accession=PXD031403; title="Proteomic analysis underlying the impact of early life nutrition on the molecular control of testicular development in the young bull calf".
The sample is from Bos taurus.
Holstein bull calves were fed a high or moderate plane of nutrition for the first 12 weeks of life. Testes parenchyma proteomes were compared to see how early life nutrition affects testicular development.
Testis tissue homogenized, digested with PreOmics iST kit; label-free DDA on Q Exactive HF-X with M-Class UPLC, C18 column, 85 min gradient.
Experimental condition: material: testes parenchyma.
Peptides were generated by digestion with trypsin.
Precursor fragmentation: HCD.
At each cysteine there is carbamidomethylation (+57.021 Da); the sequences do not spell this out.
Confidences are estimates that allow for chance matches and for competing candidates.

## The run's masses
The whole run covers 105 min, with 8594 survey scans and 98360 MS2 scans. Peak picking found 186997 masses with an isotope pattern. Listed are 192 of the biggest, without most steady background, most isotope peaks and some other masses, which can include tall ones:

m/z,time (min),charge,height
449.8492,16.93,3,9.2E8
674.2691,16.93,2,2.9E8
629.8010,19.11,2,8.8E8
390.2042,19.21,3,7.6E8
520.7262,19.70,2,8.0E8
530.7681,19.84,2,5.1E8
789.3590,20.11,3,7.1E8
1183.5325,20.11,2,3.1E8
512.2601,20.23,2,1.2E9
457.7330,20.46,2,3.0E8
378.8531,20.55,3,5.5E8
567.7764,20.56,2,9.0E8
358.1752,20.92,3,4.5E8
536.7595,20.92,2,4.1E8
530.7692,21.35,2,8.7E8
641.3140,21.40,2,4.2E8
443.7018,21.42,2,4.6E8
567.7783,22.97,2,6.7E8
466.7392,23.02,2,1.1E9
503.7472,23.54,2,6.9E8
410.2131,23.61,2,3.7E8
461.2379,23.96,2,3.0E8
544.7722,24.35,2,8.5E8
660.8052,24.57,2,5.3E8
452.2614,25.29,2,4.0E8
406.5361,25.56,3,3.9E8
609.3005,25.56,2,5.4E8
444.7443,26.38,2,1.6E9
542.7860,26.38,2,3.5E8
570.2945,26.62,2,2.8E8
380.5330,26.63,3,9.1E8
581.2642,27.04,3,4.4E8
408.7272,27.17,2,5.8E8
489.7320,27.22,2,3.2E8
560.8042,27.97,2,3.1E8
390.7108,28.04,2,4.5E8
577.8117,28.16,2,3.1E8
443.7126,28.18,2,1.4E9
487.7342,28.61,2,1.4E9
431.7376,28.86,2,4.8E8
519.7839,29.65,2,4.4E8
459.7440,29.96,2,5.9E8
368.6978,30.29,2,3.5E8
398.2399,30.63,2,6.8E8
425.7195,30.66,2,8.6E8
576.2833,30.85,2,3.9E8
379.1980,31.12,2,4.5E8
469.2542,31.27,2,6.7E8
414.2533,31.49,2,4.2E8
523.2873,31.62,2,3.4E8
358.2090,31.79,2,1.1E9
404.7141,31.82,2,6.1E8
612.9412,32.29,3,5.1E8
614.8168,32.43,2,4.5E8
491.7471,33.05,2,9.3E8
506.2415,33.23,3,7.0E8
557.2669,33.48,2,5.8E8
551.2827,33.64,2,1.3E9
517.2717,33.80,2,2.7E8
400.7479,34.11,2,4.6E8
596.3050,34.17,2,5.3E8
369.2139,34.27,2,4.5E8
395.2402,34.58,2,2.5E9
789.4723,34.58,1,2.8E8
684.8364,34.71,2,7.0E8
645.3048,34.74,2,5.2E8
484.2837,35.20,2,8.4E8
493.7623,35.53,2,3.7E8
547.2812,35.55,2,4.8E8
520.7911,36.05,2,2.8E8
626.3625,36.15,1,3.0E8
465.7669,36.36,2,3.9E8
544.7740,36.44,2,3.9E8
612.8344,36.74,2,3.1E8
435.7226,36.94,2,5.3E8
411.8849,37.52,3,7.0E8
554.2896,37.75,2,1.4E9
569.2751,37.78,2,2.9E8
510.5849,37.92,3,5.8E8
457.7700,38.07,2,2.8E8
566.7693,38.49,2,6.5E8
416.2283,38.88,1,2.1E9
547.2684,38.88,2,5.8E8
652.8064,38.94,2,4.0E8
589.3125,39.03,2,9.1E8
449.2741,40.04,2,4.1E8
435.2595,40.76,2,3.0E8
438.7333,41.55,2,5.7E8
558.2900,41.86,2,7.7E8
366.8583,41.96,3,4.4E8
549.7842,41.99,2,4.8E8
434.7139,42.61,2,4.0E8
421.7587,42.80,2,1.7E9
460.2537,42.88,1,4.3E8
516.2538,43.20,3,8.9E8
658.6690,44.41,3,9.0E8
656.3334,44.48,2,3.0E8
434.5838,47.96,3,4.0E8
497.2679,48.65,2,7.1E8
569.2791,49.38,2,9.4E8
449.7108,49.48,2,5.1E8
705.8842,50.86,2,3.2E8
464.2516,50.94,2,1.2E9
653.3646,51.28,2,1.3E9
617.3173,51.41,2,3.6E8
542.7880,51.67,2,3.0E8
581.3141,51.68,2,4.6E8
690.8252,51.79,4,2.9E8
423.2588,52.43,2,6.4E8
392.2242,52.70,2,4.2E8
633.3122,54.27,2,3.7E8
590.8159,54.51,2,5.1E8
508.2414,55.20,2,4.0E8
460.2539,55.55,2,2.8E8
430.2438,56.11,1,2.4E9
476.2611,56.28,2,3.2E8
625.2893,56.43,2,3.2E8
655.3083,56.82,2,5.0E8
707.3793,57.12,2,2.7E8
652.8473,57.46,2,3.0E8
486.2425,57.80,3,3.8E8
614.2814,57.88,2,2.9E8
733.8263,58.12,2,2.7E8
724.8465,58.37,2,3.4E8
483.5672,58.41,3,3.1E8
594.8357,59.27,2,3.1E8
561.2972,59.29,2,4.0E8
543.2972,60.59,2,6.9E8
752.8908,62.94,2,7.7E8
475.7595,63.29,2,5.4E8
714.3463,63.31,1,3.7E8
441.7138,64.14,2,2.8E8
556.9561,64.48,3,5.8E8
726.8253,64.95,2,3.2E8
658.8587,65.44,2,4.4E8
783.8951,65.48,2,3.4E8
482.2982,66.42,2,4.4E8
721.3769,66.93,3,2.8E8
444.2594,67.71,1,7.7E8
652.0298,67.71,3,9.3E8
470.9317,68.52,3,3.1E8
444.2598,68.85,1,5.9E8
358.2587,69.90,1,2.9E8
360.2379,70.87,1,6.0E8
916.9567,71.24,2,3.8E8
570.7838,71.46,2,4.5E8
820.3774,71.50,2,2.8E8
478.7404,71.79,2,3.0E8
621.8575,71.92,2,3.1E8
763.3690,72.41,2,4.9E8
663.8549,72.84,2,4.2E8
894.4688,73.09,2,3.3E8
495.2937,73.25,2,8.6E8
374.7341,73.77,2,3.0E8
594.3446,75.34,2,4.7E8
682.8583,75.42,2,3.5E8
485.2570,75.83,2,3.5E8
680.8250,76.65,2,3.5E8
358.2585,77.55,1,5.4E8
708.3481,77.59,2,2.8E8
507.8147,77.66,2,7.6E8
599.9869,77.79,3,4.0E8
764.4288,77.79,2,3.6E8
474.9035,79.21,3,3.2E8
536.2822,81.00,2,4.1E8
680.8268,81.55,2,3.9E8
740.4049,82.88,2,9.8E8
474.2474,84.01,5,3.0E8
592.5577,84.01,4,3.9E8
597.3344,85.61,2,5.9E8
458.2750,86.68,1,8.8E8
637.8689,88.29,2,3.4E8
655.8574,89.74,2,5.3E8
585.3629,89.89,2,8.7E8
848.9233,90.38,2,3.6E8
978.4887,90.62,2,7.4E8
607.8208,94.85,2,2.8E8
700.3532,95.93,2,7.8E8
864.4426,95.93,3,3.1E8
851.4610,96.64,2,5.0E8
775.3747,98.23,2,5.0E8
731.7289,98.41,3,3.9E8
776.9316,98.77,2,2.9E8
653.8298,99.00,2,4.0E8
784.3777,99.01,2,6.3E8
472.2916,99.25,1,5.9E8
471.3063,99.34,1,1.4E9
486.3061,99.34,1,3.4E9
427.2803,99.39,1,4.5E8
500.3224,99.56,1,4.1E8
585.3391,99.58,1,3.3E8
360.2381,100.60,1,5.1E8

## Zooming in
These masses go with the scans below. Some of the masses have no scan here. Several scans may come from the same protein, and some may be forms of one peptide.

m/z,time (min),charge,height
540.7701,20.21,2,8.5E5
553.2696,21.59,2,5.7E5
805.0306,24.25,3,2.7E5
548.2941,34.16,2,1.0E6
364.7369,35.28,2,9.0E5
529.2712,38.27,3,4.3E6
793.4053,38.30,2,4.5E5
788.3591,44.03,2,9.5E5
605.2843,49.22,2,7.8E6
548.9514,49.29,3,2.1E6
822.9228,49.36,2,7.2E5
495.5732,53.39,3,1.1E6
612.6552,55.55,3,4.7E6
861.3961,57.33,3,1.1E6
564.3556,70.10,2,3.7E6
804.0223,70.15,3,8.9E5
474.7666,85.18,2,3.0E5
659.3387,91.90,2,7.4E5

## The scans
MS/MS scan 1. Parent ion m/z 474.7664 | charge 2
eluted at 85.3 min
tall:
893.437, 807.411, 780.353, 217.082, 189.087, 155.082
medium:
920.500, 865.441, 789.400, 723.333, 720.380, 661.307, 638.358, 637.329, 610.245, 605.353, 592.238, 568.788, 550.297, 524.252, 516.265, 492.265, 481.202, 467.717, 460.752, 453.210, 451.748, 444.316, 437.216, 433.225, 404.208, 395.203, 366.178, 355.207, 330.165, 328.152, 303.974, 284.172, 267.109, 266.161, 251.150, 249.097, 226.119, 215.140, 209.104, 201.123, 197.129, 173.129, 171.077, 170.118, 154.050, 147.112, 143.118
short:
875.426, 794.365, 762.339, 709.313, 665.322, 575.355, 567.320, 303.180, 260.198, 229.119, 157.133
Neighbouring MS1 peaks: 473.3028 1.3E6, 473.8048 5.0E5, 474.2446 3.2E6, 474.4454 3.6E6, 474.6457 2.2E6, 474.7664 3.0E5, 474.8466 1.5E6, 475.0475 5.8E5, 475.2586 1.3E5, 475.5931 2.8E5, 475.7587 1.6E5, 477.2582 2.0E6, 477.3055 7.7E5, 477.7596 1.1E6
ID: ELMMALLK - 0.90
Protein: SH3 domain-binding protein 4 (SH3BP4, E1BB46)
Peak identities: 147.112 is y1; 215.140 is a2; 260.198 is y2; 444.316 is y4; 575.355 is y5
Probable co-eluting peptide: AVEHLDDLPGALSELSDLHAHK, 5+, precursor 474.24. Ions: 284.172 is y2; 355.207 is y3; 437.216 is b4; 492.265 is y4; 550.297 is b5; 605.353 is y5; 665.322 is b6; 720.380 is y6; 780.353 is b7; 807.411 is y7; 893.437 is b8; 920.500 is y8

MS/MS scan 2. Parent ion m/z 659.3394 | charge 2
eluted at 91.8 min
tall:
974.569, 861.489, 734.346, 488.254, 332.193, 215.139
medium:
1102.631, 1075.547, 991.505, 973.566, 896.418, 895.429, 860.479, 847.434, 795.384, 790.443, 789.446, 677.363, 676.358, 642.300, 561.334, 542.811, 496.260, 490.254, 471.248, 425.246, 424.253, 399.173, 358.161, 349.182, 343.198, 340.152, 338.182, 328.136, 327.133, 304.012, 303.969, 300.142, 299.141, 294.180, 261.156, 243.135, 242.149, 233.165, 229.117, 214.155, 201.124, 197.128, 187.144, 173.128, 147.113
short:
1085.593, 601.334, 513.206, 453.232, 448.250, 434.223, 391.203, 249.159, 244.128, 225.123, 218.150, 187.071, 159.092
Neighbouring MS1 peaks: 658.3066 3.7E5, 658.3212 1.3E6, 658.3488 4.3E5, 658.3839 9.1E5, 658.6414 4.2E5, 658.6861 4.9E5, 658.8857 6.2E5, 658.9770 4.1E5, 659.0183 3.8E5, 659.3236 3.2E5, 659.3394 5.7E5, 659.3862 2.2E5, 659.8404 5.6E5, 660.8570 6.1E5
ID: ELDLLGGWTDAK - 0.99
Protein: SH3 domain-binding protein 4 (SH3BP4, E1BB46)
Peak identities: 147.113 is y1; 159.092 is W immonium; 201.124 is y2-NH3; 215.139 is a2; 218.150 is y2; 225.123 is b2-H2O; 243.135 is b2; 340.152 is b3-H2O; 358.161 is b3; 434.223 is y4; 453.232 is b4-H2O; 471.248 is b4; 734.346 is y7; 847.434 is y8; 1075.547 is y10
Probable co-eluting peptide: TLQLALDLVSSR, 2+, precursor 658.38. Ions: 343.198 is b3; 349.182 is y3; 448.250 is y4; 561.334 is y5; 676.358 is y6; 789.446 is y7; 860.479 is y8; 973.566 is y9

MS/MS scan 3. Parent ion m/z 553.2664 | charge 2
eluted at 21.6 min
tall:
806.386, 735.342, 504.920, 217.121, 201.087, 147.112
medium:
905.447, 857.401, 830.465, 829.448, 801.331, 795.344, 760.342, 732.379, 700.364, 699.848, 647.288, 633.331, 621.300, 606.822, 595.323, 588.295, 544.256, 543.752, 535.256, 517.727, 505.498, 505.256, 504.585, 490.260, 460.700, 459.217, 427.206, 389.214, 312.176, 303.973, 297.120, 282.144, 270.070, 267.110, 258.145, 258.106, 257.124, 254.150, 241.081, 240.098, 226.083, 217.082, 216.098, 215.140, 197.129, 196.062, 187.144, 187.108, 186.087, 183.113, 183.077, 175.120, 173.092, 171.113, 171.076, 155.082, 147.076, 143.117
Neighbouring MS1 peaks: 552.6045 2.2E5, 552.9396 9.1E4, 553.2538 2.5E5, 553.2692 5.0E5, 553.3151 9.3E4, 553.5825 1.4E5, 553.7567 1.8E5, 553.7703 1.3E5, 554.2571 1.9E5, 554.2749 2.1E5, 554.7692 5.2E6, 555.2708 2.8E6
ID: EAVANMTNQK - 0.90
Protein: AP2-associated protein kinase 1 (BMP2K, A0A3Q1M6N5)
Peak identities: 147.112 is y1; 173.092 is a2; 183.077 is b2-H2O; 201.087 is b2; 258.145 is y2-NH3; 282.144 is b3-H2O; 389.214 is y3; 490.260 is y4; 544.256 is parent-H2O++; 621.300 is y5; 735.342 is y6; 806.386 is y7; 905.447 is y8

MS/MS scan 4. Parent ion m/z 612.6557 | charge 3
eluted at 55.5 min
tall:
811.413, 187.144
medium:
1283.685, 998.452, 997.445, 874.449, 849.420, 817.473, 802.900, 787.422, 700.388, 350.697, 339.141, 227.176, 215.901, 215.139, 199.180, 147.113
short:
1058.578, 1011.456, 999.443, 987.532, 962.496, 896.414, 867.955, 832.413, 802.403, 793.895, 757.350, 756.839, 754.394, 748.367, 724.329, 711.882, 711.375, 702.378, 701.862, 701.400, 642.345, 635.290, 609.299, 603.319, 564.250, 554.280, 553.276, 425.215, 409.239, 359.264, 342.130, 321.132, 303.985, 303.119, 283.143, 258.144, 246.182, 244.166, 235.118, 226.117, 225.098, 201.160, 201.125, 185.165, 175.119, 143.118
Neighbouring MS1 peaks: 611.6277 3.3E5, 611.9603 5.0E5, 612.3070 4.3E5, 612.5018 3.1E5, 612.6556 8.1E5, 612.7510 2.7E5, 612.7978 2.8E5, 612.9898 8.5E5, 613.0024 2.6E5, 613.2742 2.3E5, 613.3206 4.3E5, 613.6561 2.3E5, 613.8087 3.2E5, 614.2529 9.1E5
ID: TINSHPQALSSPEDLVK - 0.99
Protein: Ubiquitin like modifier activating enzyme 7 (UBA7, F6Q4D3)
Peak identities: 147.113 is y1; 187.144 is a2; 201.125 is int(LS); 215.139 is b2; 225.098 is int(SH); 226.117 is int(PQ); 235.118 is int(HP); 246.182 is y2; 321.132 is int(NSH-H2O); 339.141 is int(NSH); 342.130 is int(PED); 350.697 is y6++; 359.264 is y3; 425.215 is b8++; 553.276 is b5; 554.280 is int(PEDLV); 642.345 is y12++; 700.388 is y6; 701.862 is y13-H2O++; 754.394 is y14++; 787.422 is y7; 802.403 is y15-H2O++; 802.900 is y15-NH3++; 811.413 is y15++; 849.420 is b8; 867.955 is y16++; 874.449 is y8; 962.496 is b9; 987.532 is y9; 1058.578 is y10; 1283.685 is y12

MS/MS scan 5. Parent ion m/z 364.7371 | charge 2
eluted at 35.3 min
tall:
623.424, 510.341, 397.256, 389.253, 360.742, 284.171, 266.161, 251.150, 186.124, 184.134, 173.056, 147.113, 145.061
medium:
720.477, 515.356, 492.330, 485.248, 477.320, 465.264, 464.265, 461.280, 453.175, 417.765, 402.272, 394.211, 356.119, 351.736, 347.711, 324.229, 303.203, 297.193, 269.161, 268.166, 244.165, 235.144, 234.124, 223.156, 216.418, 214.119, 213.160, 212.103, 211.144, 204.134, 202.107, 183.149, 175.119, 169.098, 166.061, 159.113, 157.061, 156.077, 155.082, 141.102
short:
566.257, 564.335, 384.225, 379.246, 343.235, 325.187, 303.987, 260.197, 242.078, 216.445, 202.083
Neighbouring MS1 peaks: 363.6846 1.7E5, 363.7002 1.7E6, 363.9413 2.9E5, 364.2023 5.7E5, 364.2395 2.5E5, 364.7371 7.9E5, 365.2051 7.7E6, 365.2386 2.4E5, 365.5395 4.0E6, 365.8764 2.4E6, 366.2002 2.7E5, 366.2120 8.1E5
ID: NVLVVGK - 0.90
Protein: SH3 domain-binding protein 4 (SH3BP4, E1BB46)
Peak identities: 147.113 is y1; 186.124 is a2; 204.134 is y2; 214.119 is b2; 303.203 is y3; 402.272 is y4; 515.356 is y5
Probable co-eluting peptide: GDSGGPLIIHK, 3+, precursor 365.20. Ions: 173.056 is b2; 284.171 is y2; 397.256 is y3; 510.341 is y4; 623.424 is y5; 720.477 is y6

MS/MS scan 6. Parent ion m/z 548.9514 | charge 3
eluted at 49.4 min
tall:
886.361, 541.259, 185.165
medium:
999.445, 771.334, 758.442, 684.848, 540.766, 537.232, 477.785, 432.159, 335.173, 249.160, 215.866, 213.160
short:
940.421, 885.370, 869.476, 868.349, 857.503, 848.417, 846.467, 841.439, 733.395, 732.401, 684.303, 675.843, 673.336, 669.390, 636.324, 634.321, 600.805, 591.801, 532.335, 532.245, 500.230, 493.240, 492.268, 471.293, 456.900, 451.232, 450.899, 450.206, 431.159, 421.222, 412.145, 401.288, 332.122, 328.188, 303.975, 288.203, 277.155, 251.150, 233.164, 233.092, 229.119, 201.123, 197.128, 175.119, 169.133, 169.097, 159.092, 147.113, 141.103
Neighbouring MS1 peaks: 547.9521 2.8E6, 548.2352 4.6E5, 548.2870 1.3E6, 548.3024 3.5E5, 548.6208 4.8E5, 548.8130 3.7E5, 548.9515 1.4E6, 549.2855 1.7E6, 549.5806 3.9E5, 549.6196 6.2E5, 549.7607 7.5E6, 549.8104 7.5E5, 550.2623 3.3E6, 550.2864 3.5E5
ID: YIPATTEHTVQWAK - 0.90
Protein: Ubiquitin like modifier activating enzyme 7 (UBA7, F6Q4D3)
Peak identities: 147.113 is y1; 159.092 is W immonium; 201.123 is y2-NH3; 249.160 is a2; 277.155 is b2; 456.900 is y12+++; 591.801 is y10-H2O++; 600.805 is y10++; 636.324 is y11++; 675.843 is y12-H2O++; 684.848 is y12++; 732.401 is y6; 869.476 is y7

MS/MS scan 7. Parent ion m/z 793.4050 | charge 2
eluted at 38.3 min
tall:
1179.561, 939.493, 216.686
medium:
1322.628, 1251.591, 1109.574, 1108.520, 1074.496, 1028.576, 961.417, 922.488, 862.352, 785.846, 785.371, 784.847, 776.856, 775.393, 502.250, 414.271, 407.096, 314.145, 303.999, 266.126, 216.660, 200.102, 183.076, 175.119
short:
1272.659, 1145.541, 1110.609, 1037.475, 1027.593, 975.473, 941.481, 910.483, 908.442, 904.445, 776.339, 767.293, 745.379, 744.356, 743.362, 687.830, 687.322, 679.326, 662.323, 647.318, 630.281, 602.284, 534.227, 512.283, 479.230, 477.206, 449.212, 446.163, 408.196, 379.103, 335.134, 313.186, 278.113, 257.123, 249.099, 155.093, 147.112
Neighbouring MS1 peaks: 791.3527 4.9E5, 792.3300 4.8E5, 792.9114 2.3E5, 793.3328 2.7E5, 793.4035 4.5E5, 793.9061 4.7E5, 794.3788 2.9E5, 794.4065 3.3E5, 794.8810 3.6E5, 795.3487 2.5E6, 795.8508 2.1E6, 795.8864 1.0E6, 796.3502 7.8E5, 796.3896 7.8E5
ID: AQNYGIPVASHAETK - 0.99
Protein: Ubiquitin like modifier activating enzyme 7 (UBA7, F6Q4D3)
Peak identities: 147.112 is y1; 183.076 is b2-NH3; 200.102 is b2; 314.145 is b3; 335.134 is int(NYG); 449.212 is a4; 477.206 is b4; 534.227 is b5; 630.281 is b6-NH3; 647.318 is b6; 743.362 is y7; 744.356 is b7; 939.493 is y9; 1109.574 is y11; 1272.659 is y12
Probable co-eluting peptide: HQAFEAELSANQSR, 2+, precursor 794.38. Ions: 175.119 is y1; 266.126 is b2; 662.323 is y6; 904.445 is y8; 1251.591 is y11; 1322.628 is y12

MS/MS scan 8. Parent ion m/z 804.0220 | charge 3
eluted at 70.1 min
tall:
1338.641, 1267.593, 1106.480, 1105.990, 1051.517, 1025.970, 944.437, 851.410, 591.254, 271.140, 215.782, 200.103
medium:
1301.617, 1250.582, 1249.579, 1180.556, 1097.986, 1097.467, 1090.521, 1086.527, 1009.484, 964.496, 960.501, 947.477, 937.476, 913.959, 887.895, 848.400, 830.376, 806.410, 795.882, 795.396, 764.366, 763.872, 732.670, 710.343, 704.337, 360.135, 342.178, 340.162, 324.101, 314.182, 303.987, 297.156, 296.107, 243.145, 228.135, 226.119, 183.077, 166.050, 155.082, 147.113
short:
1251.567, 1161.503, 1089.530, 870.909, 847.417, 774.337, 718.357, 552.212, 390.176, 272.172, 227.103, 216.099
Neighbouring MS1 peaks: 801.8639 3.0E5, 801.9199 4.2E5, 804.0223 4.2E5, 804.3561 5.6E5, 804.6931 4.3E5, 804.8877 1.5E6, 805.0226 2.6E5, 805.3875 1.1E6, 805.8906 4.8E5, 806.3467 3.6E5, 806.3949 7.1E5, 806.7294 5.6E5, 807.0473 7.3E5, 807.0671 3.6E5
ID: AQCYLDTEQYEEAVRDYEK - 0.99
Protein: DnaJ homolog subfamily C member 7 (DNAJC7, F1N7H0)
Peak identities: 147.113 is y1; 183.077 is b2-NH3; 200.103 is b2; 360.135 is b3; 552.212 is int(CYLD); 710.343 is y5; 830.376 is y13++; 887.895 is y14++; 944.437 is y15++; 1009.484 is y8; 1025.970 is y16++; 1097.467 is y17-NH3++; 1105.990 is y17++; 1161.503 is y18-NH3++; 1301.617 is y10
Probable co-eluting peptide: AGAAASESLFISNHAY, 2+, precursor 804.89. Ions: 271.140 is b4; 342.178 is b5; 390.176 is y3; 591.254 is y5; 704.337 is y6; 851.410 is y7; 964.496 is y8; 1051.517 is y9; 1267.593 is y11; 1338.641 is y12

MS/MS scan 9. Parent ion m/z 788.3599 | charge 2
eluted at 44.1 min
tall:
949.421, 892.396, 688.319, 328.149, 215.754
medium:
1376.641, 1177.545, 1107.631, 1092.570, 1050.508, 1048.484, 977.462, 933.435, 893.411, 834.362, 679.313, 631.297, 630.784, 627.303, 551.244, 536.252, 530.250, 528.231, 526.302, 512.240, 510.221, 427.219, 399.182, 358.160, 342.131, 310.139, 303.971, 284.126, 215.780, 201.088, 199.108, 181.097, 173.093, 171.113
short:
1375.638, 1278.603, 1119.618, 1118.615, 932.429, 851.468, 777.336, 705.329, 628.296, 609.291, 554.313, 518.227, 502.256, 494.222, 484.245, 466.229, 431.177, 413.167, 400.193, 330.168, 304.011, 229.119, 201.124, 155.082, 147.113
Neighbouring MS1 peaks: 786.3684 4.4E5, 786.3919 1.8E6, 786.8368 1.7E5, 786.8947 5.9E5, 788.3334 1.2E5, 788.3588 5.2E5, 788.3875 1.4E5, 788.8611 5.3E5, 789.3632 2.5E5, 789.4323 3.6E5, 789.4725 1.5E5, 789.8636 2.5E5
ID: AEPTEVGPCVHPGEP - 0.90 or AEPTEVGPCVHPEGP - 0.10
Two adjacent residues could be the other way round.
Protein: Opioid growth factor receptor (OGFR, Q2HJD3)
Peak identities (top candidate): 155.082 is int(GP); 171.113 is int(PT-CO); 173.093 is a2; 181.097 is int(PT-H2O); 199.108 is int(PT); 201.088 is b2; 201.124 is int(EV-CO); 229.119 is int(EV); 284.126 is y3-H2O; 310.139 is int(EPT-H2O); 328.149 is int(EPT); 330.168 is int(TEV); 399.182 is b4; 427.219 is int(PTEV); 484.245 is int(PTEVG); 494.222 is int(PCVH); 510.221 is b5-H2O; 518.227 is y5-H2O; 528.231 is b5; 536.252 is y5; 609.291 is b6-H2O; 627.303 is b6; 630.784 is y12-H2O++; 679.313 is y13-H2O++; 688.319 is y13++; 777.336 is y7-H2O; 892.396 is y8; 949.421 is y9; 1048.484 is y10; 1177.545 is b11; 1278.603 is y12; 1375.638 is y13; 1376.641 is y13 isotope

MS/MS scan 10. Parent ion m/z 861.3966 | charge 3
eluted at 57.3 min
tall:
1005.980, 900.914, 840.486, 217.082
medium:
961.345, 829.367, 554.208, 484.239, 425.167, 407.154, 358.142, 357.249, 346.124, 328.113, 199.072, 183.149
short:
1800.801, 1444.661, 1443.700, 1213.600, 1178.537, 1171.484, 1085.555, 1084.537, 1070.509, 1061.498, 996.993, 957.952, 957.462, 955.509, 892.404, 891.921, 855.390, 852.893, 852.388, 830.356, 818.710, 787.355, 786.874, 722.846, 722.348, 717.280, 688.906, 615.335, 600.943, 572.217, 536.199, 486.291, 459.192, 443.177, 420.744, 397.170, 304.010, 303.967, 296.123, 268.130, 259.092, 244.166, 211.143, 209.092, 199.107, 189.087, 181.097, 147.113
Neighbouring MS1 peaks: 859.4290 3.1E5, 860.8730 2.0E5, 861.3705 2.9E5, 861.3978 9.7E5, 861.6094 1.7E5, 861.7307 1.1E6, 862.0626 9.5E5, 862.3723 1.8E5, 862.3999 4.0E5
ID: EPSEEPLPMETEEEDPKEEPIK - 0.99
Protein: Transcription elongation regulator 1 (TCERG1, A0A3Q1NC33)
Peak identities: 147.113 is y1; 183.149 is int(PL-CO); 189.087 is int(SE-CO); 199.072 is int(SE-H2O); 199.107 is a2; 209.092 is b2-H2O; 211.143 is int(PL); 217.082 is int(SE); 259.092 is int(EE); 296.123 is b3-H2O; 328.113 is int(SEE-H2O); 346.124 is int(SEE); 357.249 is y3; 358.142 is int(PME); 420.744 is y7++; 425.167 is b4-H2O; 443.177 is b4; 459.192 is int(PMET); 484.239 is int(PKEE); 486.291 is y4; 554.208 is b5-H2O; 572.217 is b5; 615.335 is y5; 717.280 is int(PMETEE); 722.348 is y12++; 722.846 is y12++ isotope; 786.874 is y13++; 840.486 is y7; 852.388 is y14++; 852.893 is y14++ isotope; 855.390 is parent-H2O+++; 891.921 is y15-H2O++; 892.404 is y15-NH3++; 900.914 is y15++; 955.509 is y8; 957.462 is y16++; 996.993 is y17-H2O++; 1005.980 is y17++; 1061.498 is y18-H2O++; 1070.509 is y18++; 1084.537 is y9; 1178.537 is y20++; 1213.600 is y10; 1443.700 is y12; 1800.801 is y15

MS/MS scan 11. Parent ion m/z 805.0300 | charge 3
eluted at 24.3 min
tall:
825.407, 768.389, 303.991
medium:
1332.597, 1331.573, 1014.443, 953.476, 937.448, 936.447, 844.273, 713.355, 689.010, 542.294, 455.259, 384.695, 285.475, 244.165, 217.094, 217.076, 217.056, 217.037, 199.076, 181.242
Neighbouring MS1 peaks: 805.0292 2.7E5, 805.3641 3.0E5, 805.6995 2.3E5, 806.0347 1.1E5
ID: ALERDQGDETSEEQGPESPNPK - 0.90
Protein: Opioid growth factor receptor (OGFR, Q2HJD3)
Peak identities: 244.165 is y2; 384.695 is y7++; 455.259 is y4; 542.294 is y5; 713.355 is b6; 768.389 is y7; 825.407 is y8; 936.447 is y9-NH3; 953.476 is y9; 1014.443 is b9; 1331.573 is b12

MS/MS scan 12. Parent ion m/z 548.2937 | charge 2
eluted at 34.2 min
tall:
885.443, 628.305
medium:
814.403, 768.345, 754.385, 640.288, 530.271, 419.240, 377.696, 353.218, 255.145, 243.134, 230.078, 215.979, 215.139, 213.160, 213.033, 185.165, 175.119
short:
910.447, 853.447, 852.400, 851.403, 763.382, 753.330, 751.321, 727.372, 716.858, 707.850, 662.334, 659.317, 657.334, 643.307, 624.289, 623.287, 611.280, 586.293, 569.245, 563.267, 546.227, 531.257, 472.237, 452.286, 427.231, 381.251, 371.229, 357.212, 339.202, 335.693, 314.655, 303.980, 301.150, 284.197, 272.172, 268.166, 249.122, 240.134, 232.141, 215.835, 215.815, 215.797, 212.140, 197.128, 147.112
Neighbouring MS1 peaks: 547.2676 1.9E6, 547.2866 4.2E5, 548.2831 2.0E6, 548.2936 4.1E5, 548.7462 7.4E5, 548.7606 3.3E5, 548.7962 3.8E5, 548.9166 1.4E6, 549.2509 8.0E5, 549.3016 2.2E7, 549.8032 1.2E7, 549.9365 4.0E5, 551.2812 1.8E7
ID: LEVPAGQPER - 0.95
Protein: Ubiquitin like modifier activating enzyme 7 (UBA7, F6Q4D3)
Peak identities: 175.119 is y1; 215.139 is a2; 243.134 is b2; 377.696 is y7++; 427.231 is y8++; 586.293 is y5; 657.334 is y6; 754.385 is y7; 853.447 is y8
Probable co-eluting peptide: GEFTVETEGK, 2+, precursor 548.76. Ions: 147.112 is y1; 563.267 is y5; 662.334 is y6; 763.382 is y7; 910.447 is y8

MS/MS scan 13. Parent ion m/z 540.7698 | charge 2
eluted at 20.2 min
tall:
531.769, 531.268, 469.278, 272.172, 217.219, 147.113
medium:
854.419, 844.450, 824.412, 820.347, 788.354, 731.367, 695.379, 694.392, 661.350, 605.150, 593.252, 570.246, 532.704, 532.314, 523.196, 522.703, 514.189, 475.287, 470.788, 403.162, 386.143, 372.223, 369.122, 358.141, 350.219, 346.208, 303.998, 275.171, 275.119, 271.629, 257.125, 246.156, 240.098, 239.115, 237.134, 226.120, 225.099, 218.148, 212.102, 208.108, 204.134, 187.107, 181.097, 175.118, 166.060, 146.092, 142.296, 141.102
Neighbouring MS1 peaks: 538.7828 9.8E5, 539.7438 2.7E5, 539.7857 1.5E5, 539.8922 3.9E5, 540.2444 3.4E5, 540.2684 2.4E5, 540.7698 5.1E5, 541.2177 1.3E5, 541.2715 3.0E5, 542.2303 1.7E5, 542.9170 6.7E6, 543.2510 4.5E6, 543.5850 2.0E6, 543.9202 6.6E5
ID: QPCPQPPGAK as its M+1 isotope - 0.99
Protein: Opioid growth factor receptor (OGFR, Q2HJD3)
Peak identities: 147.113 is y1; 208.108 is b2-H2O; 218.148 is y2; 226.120 is b2; 275.171 is y3; 369.122 is b3-NH3; 372.223 is y4; 386.143 is b3; 469.278 is y5; 531.268 is parent-H2O++; 531.769 is parent-H2O++ isotope; 593.252 is b5-H2O; 694.392 is y7; 788.354 is b7-NH3; 854.419 is y8

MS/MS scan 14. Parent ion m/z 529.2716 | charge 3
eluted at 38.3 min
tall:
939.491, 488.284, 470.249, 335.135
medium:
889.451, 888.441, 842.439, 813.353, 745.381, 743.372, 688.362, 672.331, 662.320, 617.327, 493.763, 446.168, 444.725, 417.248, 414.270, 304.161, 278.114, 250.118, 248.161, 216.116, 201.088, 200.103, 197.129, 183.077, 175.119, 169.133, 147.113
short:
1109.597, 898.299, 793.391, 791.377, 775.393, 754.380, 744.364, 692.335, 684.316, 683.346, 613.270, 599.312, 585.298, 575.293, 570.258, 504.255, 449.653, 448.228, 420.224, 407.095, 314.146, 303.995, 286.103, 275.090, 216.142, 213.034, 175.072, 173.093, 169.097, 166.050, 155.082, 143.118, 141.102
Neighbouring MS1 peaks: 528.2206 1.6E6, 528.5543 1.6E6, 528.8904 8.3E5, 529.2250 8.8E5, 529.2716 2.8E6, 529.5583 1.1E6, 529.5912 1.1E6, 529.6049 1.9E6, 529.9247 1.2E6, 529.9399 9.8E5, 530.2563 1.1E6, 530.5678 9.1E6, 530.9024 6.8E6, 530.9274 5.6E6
Same neutral mass as scan 7, in a different charge state and at about the same time. Recurring here: that scan's b2, b3, b7, y1, y7, y9 and y11.
ID: AQNYGIPVASHAETK - 0.99
Protein: Ubiquitin like modifier activating enzyme 7 (UBA7, F6Q4D3)
Peak identities: 147.113 is y1; 183.077 is b2-NH3; 200.103 is b2; 248.161 is y2; 314.146 is b3; 335.135 is int(NYG); 470.249 is y9++; 585.298 is y5; 672.331 is y6; 743.372 is y7; 744.364 is b7; 842.439 is y8; 939.491 is y9; 1109.597 is y11
Probable co-eluting peptide: HQAFEAELSANQSR, 3+, precursor 529.92. Ions: 175.119 is y1; 504.255 is y4; 575.293 is y5; 613.270 is b5; 662.320 is y6; 813.353 is b7

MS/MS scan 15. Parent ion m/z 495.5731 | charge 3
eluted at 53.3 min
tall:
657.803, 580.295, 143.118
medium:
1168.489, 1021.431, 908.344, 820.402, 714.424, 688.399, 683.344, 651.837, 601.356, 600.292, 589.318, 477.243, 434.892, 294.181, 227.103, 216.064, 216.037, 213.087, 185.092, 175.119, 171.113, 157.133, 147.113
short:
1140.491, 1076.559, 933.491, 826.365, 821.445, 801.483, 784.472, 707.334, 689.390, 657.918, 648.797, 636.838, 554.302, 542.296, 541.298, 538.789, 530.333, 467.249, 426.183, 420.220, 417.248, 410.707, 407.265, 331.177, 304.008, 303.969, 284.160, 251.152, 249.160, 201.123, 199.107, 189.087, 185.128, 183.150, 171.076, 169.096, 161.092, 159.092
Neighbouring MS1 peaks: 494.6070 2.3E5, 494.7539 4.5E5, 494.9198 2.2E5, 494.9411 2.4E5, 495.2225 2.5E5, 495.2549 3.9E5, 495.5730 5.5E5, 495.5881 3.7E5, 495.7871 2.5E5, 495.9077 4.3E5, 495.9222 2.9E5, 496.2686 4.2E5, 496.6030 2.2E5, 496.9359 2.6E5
ID: AVDSSSMREDLFK - 0.99
Protein: Transcription elongation regulator 1 (TCERG1, A0A3Q1NC33)
Peak identities: 143.118 is a2; 147.113 is y1; 171.113 is b2; 294.181 is y2; 407.265 is y3; 600.292 is y10++; 648.797 is y11-H2O++; 657.803 is y11++; 707.334 is y12++

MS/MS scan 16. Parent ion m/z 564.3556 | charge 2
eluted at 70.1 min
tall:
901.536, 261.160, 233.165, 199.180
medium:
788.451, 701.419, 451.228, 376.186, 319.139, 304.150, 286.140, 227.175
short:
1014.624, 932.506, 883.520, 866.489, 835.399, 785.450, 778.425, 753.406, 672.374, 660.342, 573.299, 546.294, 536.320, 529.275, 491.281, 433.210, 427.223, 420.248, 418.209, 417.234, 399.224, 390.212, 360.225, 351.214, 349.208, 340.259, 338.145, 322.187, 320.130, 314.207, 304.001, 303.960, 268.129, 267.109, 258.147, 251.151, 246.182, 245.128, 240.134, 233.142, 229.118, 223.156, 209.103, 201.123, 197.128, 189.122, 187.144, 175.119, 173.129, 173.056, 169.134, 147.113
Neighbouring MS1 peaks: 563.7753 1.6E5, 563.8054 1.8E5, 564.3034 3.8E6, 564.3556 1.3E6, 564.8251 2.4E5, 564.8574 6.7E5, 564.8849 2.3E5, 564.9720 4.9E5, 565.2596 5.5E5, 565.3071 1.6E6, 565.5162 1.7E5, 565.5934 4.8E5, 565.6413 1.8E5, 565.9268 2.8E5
ID: IILSPLAATTK - 0.99
Protein: SH3 domain-binding protein 4 (SH3BP4, E1BB46)
Peak identities: 147.113 is y1; 199.180 is a2; 227.175 is b2; 314.207 is int(ILS); 340.259 is b3; 349.208 is y3; 351.214 is y7++; 420.248 is y4; 491.281 is y5; 701.419 is y7; 788.451 is y8; 883.520 is y9-H2O; 901.536 is y9; 1014.624 is y10

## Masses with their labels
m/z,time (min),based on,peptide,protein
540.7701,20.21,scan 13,QPCPQPPGAK as its M+1 isotope,OGFR
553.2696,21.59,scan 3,EAVANMTNQK,BMP2K
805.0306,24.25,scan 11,ALERDQGDETSEEQGPESPNPK,OGFR
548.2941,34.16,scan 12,LEVPAGQPER,UBA7
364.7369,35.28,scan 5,NVLVVGK,SH3BP4
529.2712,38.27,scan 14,AQNYGIPVASHAETK,UBA7
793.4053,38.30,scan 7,AQNYGIPVASHAETK,UBA7
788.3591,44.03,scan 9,AEPTEVGPCVHPGEP,OGFR
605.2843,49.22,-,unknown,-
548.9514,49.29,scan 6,YIPATTEHTVQWAK,UBA7
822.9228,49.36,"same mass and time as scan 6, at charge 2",YIPATTEHTVQWAK,UBA7
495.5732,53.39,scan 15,AVDSSSMREDLFK,TCERG1
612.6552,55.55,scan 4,TINSHPQALSSPEDLVK,UBA7
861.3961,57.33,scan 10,EPSEEPLPMETEEEDPKEEPIK,TCERG1
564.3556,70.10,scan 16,IILSPLAATTK,SH3BP4
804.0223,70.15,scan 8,AQCYLDTEQYEEAVRDYEK,DNAJC7
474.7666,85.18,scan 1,ELMMALLK,SH3BP4
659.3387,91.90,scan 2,ELDLLGGWTDAK,SH3BP4

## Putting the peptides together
- Scans 1, 2, 5 and 16: 4 peptides of SH3 domain-binding protein 4 (SH3BP4, E1BB46). These scans cover residues 138-149, 634-644, 718-724 and 823-830 of its 963 residues.
- Scans 4, 6, 7, 12 and 14: 4 peptides of Ubiquitin like modifier activating enzyme 7 (UBA7, F6Q4D3). These scans cover residues 601-614, 627-643, 824-838 and 912-921 of its 1001 residues.
- Scans 9, 11 and 13: 3 peptides of Opioid growth factor receptor (OGFR, Q2HJD3). These scans cover residues 351-372, 432-441 and 521-535 of its 535 residues.
- Scans 10 and 15: 2 peptides of Transcription elongation regulator 1 (TCERG1, A0A3Q1NC33). These scans cover residues 481-502 and 848-860 of its 1117 residues.